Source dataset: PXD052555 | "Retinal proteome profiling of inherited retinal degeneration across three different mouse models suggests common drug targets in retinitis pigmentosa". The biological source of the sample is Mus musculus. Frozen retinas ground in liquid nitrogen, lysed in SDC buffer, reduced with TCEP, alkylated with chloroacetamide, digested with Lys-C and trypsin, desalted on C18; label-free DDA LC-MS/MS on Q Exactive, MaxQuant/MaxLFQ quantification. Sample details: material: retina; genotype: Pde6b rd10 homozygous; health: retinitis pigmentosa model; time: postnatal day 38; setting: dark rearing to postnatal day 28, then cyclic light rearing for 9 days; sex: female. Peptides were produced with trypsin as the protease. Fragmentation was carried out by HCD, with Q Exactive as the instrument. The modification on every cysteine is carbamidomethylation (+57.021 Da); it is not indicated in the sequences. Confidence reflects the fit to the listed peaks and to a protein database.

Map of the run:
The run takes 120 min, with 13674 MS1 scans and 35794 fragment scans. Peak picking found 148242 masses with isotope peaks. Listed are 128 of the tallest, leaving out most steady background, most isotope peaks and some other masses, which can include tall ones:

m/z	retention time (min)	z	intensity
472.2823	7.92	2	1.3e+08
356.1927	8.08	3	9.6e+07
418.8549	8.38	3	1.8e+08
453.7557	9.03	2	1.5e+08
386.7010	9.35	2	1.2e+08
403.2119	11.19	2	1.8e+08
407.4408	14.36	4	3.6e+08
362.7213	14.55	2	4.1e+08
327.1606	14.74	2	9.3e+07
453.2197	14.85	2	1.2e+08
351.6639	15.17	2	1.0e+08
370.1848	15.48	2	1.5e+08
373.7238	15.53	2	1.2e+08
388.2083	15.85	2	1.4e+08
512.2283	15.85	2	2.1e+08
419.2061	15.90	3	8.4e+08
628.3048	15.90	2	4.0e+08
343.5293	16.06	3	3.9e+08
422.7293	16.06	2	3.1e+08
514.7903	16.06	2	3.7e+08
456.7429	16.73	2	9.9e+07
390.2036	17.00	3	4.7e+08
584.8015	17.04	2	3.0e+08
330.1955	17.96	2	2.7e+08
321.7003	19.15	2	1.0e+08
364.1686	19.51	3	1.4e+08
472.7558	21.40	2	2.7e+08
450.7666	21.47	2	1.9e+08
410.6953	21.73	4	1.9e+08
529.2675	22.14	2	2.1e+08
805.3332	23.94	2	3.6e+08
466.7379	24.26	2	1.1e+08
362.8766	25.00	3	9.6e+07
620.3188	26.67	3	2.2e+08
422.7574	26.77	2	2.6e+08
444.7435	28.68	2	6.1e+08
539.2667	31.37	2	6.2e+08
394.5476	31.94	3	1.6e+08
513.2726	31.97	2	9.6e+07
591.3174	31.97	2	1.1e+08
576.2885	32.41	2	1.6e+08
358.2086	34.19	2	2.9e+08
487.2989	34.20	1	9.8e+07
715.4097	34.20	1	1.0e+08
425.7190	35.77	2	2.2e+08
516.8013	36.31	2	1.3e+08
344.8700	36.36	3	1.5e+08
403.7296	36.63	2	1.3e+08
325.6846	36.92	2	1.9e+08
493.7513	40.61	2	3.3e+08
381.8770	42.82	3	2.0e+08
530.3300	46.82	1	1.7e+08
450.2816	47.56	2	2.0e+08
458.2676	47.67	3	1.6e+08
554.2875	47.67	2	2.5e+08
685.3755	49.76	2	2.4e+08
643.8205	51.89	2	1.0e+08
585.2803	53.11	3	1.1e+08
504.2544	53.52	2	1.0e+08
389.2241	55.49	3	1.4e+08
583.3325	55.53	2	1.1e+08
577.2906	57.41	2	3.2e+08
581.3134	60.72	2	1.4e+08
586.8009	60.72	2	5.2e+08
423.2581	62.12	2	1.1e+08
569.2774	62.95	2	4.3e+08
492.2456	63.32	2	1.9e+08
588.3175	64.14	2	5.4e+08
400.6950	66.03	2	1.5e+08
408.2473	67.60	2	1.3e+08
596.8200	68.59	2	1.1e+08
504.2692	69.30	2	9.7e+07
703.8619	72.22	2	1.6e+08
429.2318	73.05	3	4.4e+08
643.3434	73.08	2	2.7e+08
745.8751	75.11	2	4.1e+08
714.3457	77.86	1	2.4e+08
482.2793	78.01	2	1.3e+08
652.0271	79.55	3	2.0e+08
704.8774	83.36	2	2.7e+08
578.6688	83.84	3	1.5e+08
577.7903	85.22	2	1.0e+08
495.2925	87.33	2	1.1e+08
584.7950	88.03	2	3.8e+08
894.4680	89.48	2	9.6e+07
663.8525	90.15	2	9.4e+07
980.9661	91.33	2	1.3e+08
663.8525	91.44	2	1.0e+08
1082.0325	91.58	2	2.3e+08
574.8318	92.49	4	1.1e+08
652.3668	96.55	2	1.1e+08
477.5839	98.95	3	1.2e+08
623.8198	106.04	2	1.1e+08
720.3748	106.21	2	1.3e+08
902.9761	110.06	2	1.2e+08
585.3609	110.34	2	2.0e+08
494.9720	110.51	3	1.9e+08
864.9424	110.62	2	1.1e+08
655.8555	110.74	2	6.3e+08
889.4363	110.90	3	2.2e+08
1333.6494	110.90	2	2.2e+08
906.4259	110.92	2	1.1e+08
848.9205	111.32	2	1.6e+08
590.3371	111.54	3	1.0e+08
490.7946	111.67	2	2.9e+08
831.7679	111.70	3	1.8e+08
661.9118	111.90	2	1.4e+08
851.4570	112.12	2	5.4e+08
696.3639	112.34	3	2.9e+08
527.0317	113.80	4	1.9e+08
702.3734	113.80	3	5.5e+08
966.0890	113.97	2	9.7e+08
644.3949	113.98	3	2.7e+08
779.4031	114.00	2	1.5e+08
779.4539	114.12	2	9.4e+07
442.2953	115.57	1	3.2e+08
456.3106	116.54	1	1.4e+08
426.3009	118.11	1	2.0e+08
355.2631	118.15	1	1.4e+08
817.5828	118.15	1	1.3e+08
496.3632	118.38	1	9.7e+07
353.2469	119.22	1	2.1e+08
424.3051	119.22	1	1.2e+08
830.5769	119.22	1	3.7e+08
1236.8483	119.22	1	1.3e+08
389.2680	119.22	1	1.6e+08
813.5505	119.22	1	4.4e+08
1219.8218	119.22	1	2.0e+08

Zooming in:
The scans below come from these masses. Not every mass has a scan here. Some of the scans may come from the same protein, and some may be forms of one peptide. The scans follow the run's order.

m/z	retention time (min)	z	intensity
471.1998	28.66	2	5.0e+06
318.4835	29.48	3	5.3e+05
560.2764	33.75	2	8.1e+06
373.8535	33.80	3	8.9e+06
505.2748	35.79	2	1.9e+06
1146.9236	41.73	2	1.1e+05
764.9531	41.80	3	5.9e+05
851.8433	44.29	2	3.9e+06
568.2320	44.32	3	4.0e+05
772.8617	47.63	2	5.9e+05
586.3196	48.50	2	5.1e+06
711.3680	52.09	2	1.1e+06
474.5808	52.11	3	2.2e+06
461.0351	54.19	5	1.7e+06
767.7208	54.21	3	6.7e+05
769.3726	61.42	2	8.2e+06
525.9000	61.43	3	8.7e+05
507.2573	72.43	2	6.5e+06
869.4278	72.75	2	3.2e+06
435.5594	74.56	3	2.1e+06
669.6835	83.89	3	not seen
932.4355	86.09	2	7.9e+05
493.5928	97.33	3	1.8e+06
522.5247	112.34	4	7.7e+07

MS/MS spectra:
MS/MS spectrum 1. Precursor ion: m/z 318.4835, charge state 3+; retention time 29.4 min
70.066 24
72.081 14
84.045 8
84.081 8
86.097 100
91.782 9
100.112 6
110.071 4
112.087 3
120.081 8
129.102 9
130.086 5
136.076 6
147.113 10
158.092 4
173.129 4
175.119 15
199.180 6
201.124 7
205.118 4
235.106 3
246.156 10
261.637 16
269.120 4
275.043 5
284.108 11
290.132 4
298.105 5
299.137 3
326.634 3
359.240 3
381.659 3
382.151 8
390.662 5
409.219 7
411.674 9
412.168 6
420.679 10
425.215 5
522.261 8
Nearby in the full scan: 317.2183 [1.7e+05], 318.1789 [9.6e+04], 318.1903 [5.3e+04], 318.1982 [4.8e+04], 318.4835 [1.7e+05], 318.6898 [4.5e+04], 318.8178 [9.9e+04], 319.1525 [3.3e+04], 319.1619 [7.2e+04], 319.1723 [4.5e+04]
Plausible peptides:
1. LQDAEIAR with a calcium ion in place of two protons (+37.947 Da) (unlocalised) (probable)
Source protein: Protein S100-A6 (S100a6, P14069)
Marked peaks: 175.119 [y1+] | 246.156 [y2+] | 359.240 [y3+] | 299.137 [y5++] | 420.679 [y7++] | 158.092 [y1-NH3+] | 290.132 [y5-H2O++] | 411.674 [y7-H2O++] | 412.168 [y7-NH3++] | 84.045 [Imm-Q-NH3] | 86.097 [Imm-L/I] | 112.087 [Imm-R-NH3]

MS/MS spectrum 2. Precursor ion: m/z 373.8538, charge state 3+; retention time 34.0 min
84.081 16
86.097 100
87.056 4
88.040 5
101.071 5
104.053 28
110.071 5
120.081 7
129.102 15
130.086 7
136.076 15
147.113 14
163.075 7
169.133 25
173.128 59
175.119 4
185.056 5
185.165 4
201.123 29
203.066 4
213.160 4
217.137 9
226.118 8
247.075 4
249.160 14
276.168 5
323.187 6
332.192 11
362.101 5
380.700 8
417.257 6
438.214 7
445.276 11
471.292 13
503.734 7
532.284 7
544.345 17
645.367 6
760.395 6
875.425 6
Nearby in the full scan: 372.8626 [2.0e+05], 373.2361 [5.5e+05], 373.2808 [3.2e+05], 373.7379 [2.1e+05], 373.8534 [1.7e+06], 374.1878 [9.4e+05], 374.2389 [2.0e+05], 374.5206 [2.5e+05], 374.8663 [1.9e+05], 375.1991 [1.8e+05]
Plausible peptides:
1. LMDDLDRNK (confident)
Source protein: Protein S100-A6 (S100a6, P14069)
Marked peaks: 147.113 [y1+] | 417.257 [y3+] | 532.284 [y4+] | 645.367 [y5+] | 323.187 [y5++] | 760.395 [y6+] | 380.700 [y6++] | 875.425 [y7+] | 438.214 [y7++] | 503.734 [y8++] | 129.102 [y1-H2O+] | 130.086 [y1-NH3+] | 217.137 [a2+] | 247.075 [int MD] | 362.101 [int MDD] | 84.081 [Imm-K-NH3] | 86.097 [Imm-L/I] | 87.056 [Imm-N] | 88.040 [Imm-D] | 104.053 [Imm-M]

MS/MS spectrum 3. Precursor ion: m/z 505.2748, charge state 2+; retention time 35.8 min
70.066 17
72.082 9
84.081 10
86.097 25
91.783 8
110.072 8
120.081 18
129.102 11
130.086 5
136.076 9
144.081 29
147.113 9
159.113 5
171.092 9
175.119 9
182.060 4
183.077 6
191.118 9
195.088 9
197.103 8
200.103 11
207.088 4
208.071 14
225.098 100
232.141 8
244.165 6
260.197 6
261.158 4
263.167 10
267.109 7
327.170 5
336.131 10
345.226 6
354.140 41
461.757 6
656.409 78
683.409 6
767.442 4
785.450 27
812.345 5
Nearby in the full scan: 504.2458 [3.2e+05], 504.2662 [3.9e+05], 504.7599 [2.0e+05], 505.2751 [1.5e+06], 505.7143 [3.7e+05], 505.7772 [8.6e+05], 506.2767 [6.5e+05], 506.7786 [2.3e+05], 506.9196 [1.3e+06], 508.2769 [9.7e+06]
Plausible peptides:
1. SHEPLTLGR (confident)
Source protein: a variant or close relative of Basement membrane-specific heparan sulfate proteoglycan core protein (Hspg2, Q05793)
Marked peaks: 175.119 [y1+] | 232.141 [y2+] | 345.226 [y3+] | 656.409 [y6+] | 785.450 [y7+] | 461.757 [y8++] | 225.098 [b2+] | 354.140 [b3+] | 767.442 [y7-H2O+] | 207.088 [b2-H2O+] | 336.131 [b3-H2O+] | 197.103 [a2+] | 267.109 [int HE] | 70.066 [Imm-P] | 86.097 [Imm-L/I] | 110.072 [Imm-H]

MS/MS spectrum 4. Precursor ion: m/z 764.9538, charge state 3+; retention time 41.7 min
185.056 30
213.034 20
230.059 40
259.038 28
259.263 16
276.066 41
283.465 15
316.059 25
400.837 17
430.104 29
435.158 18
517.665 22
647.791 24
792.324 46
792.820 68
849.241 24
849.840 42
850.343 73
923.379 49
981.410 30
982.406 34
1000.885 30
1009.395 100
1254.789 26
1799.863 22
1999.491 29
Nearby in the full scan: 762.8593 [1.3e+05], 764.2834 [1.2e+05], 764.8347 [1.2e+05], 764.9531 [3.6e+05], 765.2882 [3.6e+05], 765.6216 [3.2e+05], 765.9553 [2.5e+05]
Plausible peptides:
1. CDGDFDCEDRTDEANCSVK (probable)
Source protein: Basement membrane-specific heparan sulfate proteoglycan core protein (Hspg2, Q05793)
Marked peaks: 647.791 [y11++] | 792.324 [y13++] | 849.840 [y14++] | 923.379 [y15++] | 1009.395 [y17++] | 276.066 [b2+] | 1000.885 [y17-NH3++] | 430.104 [b4-H2O+] | 792.820 [y13++ isotope] | 850.343 [y14++ isotope]

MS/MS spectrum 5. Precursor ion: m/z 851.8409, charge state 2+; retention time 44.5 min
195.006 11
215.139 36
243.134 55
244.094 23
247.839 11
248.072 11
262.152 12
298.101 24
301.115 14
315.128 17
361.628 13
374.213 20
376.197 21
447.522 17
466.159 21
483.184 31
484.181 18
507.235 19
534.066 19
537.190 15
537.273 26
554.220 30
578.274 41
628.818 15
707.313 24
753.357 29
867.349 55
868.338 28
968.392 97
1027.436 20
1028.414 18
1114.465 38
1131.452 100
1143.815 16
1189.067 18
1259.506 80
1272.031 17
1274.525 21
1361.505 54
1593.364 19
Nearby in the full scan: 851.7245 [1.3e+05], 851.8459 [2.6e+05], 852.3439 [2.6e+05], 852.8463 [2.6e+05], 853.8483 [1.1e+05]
Plausible peptides:
1. EADQGAYTCEAMNSR (confident)
Source protein: Basement membrane-specific heparan sulfate proteoglycan core protein (Hspg2, Q05793)
Marked peaks: 262.152 [y2+] | 376.197 [y3+] | 507.235 [y4+] | 578.274 [y5+] | 707.313 [y6+] | 867.349 [y7+] | 968.392 [y8+] | 1131.452 [y9+] | 1259.506 [y11+] | 298.101 [b3-H2O+] | 483.184 [b5-H2O+] | 554.220 [b6-H2O+] | 244.094 [int DQ] | 301.115 [int DQG] | 315.128 [int ADQ]

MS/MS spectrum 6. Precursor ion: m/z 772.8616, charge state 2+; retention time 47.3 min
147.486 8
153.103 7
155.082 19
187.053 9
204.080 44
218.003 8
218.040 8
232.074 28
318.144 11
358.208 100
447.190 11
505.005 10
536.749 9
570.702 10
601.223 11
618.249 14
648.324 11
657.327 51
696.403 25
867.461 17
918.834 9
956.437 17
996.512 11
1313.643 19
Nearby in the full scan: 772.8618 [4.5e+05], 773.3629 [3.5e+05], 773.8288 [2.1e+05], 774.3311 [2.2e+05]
Plausible peptides:
1. CAPGYEGNPIQPGGK (probable)
Source protein: Basement membrane-specific heparan sulfate proteoglycan core protein (Hspg2, Q05793)
Marked peaks: 358.208 [y4+] | 696.403 [y7+] | 867.461 [y9+] | 996.512 [y10+] | 1313.643 [y13+] | 657.327 [y13++] | 232.074 [b2+] | 648.324 [y13-H2O++] | 204.080 [a2+] | 155.082 [int PG] | 318.144 [int PGY] | 447.190 [int PGYE] | 618.249 [int PGYEGN]

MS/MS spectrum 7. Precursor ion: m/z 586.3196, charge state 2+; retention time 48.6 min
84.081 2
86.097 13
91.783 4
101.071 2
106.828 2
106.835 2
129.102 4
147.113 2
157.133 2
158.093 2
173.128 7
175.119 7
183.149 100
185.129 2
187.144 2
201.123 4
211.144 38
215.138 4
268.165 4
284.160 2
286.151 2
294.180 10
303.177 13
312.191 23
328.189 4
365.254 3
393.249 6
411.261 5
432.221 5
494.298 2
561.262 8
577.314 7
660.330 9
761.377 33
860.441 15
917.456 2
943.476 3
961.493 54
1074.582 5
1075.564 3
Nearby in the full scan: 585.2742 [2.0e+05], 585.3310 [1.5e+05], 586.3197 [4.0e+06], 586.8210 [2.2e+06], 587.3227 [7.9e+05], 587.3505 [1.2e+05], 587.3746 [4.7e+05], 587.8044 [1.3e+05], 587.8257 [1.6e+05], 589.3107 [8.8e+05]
Plausible peptides:
1. PITVTVEEQR (confident)
Source protein: a variant or close relative of Basement membrane-specific heparan sulfate proteoglycan core protein (Hspg2, Q05793)
Marked peaks: 175.119 [y1+] | 303.177 [y2+] | 432.221 [y3+] | 561.262 [y4+] | 660.330 [y5+] | 761.377 [y6+] | 860.441 [y7+] | 961.493 [y8+] | 1074.582 [y9+] | 211.144 [b2+] | 312.191 [b3+] | 411.261 [b4+] | 158.093 [y1-NH3+] | 286.151 [y2-NH3+] | 943.476 [y8-H2O+] | 294.180 [b3-H2O+] | 393.249 [b4-H2O+] | 494.298 [b5-H2O+] | 183.149 [a2+] | 577.314 [prec-H2O++] | 173.128 [int TV-CO] | 187.144 [int IT-CO] | 201.123 [int TV] | 215.138 [int IT] | 86.097 [Imm-L/I] | 101.071 [Imm-Q]

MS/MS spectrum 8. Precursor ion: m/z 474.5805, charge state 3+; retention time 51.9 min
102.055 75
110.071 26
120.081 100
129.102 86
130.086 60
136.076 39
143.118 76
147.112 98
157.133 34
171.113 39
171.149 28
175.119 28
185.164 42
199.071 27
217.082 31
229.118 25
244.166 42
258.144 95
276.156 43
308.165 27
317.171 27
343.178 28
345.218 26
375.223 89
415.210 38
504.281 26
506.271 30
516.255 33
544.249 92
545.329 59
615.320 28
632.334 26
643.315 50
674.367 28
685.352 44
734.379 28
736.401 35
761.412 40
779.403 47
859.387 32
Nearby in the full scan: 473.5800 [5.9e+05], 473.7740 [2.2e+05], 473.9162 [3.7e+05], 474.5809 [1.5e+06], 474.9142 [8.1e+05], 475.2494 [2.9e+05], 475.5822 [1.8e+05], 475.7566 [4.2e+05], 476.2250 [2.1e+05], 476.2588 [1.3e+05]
Plausible peptides:
1. EFREVSEAVVEK (confident)
Source protein: Basement membrane-specific heparan sulfate proteoglycan core protein (Hspg2, Q05793)
Marked peaks: 147.112 [y1+] | 276.156 [y2+] | 375.223 [y3+] | 545.329 [y5+] | 674.367 [y6+] | 761.412 [y7+] | 129.102 [y1-H2O+] | 130.086 [y1-NH3+] | 258.144 [y2-H2O+] | 415.210 [b3-H2O+] | 544.249 [b4-H2O+] | 643.315 [b5-H2O+] | 859.387 [b7-H2O+] | 102.055 [a1+] | 143.118 [int AV-CO] | 171.113 [int AV] | 199.071 [int SE-H2O] | 217.082 [int SE] | 229.118 [int EV] | 120.081 [Imm-F]

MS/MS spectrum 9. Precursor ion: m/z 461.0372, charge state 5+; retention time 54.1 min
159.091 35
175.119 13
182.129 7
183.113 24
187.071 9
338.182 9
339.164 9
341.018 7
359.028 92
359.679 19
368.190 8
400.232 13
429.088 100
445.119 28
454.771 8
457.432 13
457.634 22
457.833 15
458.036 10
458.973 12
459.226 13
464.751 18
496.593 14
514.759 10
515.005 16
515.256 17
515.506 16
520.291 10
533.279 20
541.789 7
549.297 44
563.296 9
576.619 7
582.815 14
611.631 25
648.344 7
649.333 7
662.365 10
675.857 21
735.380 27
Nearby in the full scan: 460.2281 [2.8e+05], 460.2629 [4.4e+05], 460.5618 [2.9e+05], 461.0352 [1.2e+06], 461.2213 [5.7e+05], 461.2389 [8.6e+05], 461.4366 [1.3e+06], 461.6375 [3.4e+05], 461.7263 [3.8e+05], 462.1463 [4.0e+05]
Plausible peptides:
1. QVQLSEEHWVHESGRPVQR (confident)
Source protein: Basement membrane-specific heparan sulfate proteoglycan core protein (Hspg2, Q05793)
Marked peaks: 175.119 [y1+] | 400.232 [y7++] | 464.751 [y8++] | 533.279 [y9++] | 582.815 [y10++] | 675.857 [y11++] | 496.593 [y12+++] | 611.631 [y15+++] | 649.333 [y16+++] | 735.380 [y12-H2O++] | 338.182 [b3-H2O+] | 339.164 [b3-NH3+] | 457.432 [prec-H2O^5] | 457.634 [prec-NH3^5] | 159.091 [Imm-W] | 457.833 [prec-NH3^5 isotope] | 458.036 [prec-NH3^5 2nd isotope]

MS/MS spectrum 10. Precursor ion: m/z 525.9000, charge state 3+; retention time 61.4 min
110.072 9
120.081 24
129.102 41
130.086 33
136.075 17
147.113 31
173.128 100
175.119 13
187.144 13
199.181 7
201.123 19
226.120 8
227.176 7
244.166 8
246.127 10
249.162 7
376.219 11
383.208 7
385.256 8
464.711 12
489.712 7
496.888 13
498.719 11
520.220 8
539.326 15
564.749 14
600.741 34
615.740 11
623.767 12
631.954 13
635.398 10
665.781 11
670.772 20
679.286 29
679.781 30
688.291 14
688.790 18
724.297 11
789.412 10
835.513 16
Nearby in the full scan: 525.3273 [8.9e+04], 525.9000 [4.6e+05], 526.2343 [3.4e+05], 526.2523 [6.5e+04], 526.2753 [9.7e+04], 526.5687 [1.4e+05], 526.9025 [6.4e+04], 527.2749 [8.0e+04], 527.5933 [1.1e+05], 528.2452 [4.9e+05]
Plausible peptides:
1. SIEYSPQLEDASAK + a calcium ion in place of two protons (+37.947 Da) (site open) (possible)
Source protein: Basement membrane-specific heparan sulfate proteoglycan core protein (Hspg2, Q05793), if the peptide is right
Marked peaks: 147.113 [y1+] | 376.219 [y4+] | 246.127 [y5++] | 498.719 [y9++] | 623.767 [y11++] | 688.291 [y12++] | 496.888 [y13+++] | 201.123 [b2+] | 129.102 [y1-H2O+] | 130.086 [y1-NH3+] | 489.712 [y9-H2O++] | 679.286 [y12-H2O++] | 679.781 [y12-NH3++] | 173.128 [a2+] | 520.220 [prec-NH3+++] | 226.120 [int PQ] | 136.075 [Imm-Y] | 688.790 [y12++ isotope]

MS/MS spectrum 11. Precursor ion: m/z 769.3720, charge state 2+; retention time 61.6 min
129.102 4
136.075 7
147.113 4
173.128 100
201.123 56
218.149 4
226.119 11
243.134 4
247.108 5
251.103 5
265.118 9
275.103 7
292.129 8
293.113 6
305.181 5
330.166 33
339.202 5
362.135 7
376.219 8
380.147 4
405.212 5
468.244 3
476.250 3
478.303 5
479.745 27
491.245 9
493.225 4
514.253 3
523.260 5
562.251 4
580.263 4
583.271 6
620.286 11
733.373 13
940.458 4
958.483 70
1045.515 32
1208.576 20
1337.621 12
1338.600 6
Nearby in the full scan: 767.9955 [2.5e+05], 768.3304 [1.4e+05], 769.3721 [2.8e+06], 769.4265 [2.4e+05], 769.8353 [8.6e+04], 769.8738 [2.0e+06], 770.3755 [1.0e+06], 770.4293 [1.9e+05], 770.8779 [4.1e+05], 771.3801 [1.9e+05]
Plausible peptides:
1. SIEYSPQLEDASAK (confident)
Source protein: Basement membrane-specific heparan sulfate proteoglycan core protein (Hspg2, Q05793)
Marked peaks: 147.113 [y1+] | 218.149 [y2+] | 305.181 [y3+] | 376.219 [y4+] | 491.245 [y5+] | 620.286 [y6+] | 733.373 [y7+] | 958.483 [y9+] | 479.745 [y9++] | 1045.515 [y10+] | 523.260 [y10++] | 1208.576 [y11+] | 1337.621 [y12+] | 201.123 [b2+] | 330.166 [b3+] | 493.225 [b4+] | 580.263 [b5+] | 129.102 [y1-H2O+] | 514.253 [y10-H2O++] | 562.251 [b5-H2O+] | 173.128 [a2+] | 226.119 [int PQ] | 243.134 [int IE] | 251.103 [int YS] | 265.118 [int EY-CO] | 275.103 [int EY-H2O] | 293.113 [int EY] | 339.202 [int PQL] | 362.135 [int EYS-H2O] | 380.147 [int EYS] | 468.244 [int PQLE] | 583.271 [int PQLED] | 136.075 [Imm-Y]

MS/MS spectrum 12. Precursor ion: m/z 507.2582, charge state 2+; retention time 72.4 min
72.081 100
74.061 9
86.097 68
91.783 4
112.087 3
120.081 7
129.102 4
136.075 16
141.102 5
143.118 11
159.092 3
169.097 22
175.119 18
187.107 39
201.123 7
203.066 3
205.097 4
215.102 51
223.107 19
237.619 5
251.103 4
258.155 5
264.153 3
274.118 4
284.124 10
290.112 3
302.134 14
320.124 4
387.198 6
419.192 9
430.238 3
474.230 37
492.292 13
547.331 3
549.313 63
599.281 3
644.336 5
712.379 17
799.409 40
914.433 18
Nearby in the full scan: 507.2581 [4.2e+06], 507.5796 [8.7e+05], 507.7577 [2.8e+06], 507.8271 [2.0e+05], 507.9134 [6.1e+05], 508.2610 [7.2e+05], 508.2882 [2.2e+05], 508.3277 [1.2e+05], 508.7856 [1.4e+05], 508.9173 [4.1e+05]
Plausible peptides:
1. VDSYGGFLR (confident)
Source protein: Basement membrane-specific heparan sulfate proteoglycan core protein (Hspg2, Q05793)
Marked peaks: 175.119 [y1+] | 492.292 [y4+] | 549.313 [y5+] | 712.379 [y6+] | 799.409 [y7+] | 914.433 [y8+] | 215.102 [b2+] | 302.134 [b3+] | 284.124 [b3-H2O+] | 187.107 [a2+] | 203.066 [int DS] | 205.097 [int GF] | 223.107 [int SY-CO] | 251.103 [int SY] | 72.081 [Imm-V] | 86.097 [Imm-L/I] | 112.087 [Imm-R-NH3] | 120.081 [Imm-F] | 136.075 [Imm-Y]

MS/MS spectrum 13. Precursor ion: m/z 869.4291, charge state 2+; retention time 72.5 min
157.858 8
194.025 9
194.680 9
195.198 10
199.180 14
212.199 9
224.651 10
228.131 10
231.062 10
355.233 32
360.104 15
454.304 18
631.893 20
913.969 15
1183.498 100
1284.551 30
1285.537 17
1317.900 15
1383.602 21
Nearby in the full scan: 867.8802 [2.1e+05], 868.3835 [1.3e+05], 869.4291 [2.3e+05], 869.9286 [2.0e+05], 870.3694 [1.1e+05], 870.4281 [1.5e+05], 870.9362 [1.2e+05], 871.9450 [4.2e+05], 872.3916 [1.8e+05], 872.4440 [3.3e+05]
Plausible peptides:
1. LLQVTPTDSGEYVCR (possible)
Source protein: a variant or close relative of Basement membrane-specific heparan sulfate proteoglycan core protein (Hspg2, Q05793), if the peptide is right
Marked peaks: 1183.498 [y10+] | 1284.551 [y11+] | 1383.602 [y12+] | 355.233 [b3+] | 454.304 [b4+] | 199.180 [a2+]

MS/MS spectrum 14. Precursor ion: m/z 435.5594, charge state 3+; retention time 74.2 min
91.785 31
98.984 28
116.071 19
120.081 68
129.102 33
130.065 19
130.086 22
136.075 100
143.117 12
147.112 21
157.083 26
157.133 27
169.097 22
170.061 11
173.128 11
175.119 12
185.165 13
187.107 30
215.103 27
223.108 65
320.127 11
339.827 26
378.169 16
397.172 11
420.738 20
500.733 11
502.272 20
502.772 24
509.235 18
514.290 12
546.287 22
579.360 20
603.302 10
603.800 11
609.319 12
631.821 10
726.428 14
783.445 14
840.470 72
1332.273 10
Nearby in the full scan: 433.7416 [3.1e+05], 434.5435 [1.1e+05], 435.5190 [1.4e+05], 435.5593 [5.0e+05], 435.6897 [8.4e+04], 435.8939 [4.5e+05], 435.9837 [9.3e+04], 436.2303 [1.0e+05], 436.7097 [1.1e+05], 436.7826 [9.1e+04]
Relative to scan 12, the neutral mass is about 291.15 Da heavier. Recurring here: that scan's b2+. Shifted by that mass: that scan's y4+ to 783.445 (y6+ here), y5+ to 840.470 (y7+ here).
Plausible peptides:
1. VDSYGGFLRYK (confident)
Source protein: Basement membrane-specific heparan sulfate proteoglycan core protein (Hspg2, Q05793)
Marked peaks: 147.112 [y1+] | 579.360 [y4+] | 726.428 [y5+] | 783.445 [y6+] | 840.470 [y7+] | 420.738 [y7++] | 502.272 [y8++] | 603.302 [y10++] | 215.103 [b2+] | 129.102 [y1-H2O+] | 130.086 [y1-NH3+] | 187.107 [a2+] | 120.081 [Imm-F] | 136.075 [Imm-Y] | 502.772 [y8++ isotope] | 603.800 [y10++ isotope]

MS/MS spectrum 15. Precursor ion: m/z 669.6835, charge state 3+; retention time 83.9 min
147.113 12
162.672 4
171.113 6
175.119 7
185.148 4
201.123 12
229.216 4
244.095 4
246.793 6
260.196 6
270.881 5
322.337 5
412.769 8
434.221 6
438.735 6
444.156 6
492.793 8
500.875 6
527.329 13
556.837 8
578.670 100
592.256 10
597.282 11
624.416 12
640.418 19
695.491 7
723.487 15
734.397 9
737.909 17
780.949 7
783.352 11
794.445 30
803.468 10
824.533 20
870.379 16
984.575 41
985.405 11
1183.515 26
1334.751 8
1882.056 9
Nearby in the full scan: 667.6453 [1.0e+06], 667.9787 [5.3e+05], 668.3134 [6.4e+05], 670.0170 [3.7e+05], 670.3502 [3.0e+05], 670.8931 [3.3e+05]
Plausible peptides:
1. LRLLQVTPTDSGEYVCR (confident)
Source protein: a variant or close relative of Basement membrane-specific heparan sulfate proteoglycan core protein (Hspg2, Q05793)
Marked peaks: 175.119 [y1+] | 434.221 [y3+] | 597.282 [y4+] | 783.352 [y6+] | 870.379 [y7+] | 985.405 [y8+] | 1183.515 [y10+] | 592.256 [y10++] | 624.416 [b5+] | 723.487 [b6+] | 824.533 [b7+] | 412.769 [b7++] | 695.491 [a6+]

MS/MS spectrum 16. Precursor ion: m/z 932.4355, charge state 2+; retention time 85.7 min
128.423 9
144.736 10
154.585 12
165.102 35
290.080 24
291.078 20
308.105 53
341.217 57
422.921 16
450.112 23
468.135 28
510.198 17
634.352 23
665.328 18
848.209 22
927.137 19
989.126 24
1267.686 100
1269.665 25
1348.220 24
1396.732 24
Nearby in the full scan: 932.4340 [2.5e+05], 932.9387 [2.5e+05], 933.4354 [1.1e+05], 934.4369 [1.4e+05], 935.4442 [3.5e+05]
Plausible peptides:
1. FCCEPAGGLTSLTEPPK (probable)
Source protein: NADH dehydrogenase [ubiquinone] flavoprotein 2, mitochondrial (Ndufv2, Q9D6J6)
Marked peaks: 341.217 [y3+] | 1267.686 [y13+] | 634.352 [y13++] | 1396.732 [y14+] | 308.105 [b2+] | 468.135 [b3+] | 290.080 [int CE] | 450.112 [int CCE]

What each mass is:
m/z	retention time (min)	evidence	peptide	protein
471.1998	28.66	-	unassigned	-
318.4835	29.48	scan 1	LQDAEIAR and a calcium ion in place of two protons (+37.947 Da), position not fixed by the fragments	S100a6
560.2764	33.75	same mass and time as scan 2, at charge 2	LMDDLDRNK	S100a6
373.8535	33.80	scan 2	LMDDLDRNK	S100a6
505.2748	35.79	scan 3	SHEPLTLGR	a variant or close relative of Hspg2
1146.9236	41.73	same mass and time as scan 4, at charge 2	CDGDFDCEDRTDEANCSVK	Hspg2
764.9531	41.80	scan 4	CDGDFDCEDRTDEANCSVK	Hspg2
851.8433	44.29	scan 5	EADQGAYTCEAMNSR	Hspg2
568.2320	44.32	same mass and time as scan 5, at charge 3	EADQGAYTCEAMNSR	Hspg2
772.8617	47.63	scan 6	CAPGYEGNPIQPGGK	Hspg2
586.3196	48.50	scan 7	PITVTVEEQR	a variant or close relative of Hspg2
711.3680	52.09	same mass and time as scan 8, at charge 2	EFREVSEAVVEK	Hspg2
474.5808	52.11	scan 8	EFREVSEAVVEK	Hspg2
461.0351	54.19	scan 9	QVQLSEEHWVHESGRPVQR	Hspg2
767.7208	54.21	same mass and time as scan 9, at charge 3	QVQLSEEHWVHESGRPVQR	Hspg2
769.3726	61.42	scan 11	SIEYSPQLEDASAK	Hspg2
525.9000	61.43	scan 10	SIEYSPQLEDASAK with a calcium ion in place of two protons (+37.947 Da); the site is not settled (only a guess)	Hspg2, if the peptide is right
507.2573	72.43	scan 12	VDSYGGFLR	Hspg2
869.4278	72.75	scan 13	LLQVTPTDSGEYVCR (uncertain)	a variant or close relative of Hspg2, if the peptide is right
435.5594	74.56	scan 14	VDSYGGFLRYK	Hspg2
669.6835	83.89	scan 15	LRLLQVTPTDSGEYVCR	a variant or close relative of Hspg2
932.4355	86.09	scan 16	FCCEPAGGLTSLTEPPK	Ndufv2
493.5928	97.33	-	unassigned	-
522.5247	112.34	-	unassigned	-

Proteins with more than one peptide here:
- Scans 1 and 2: 2 peptides of Protein S100-A6 (S100a6, P14069). These scans cover residues 48-64 of its 89 residues.
- Scans 3, 4, 5, 6, 7, 8, 9, 11, 12, 14 and 15: 11 peptides of Basement membrane-specific heparan sulfate proteoglycan core protein (Hspg2, Q05793) or of its close relatives. Scans 10 and 13 may belong here too.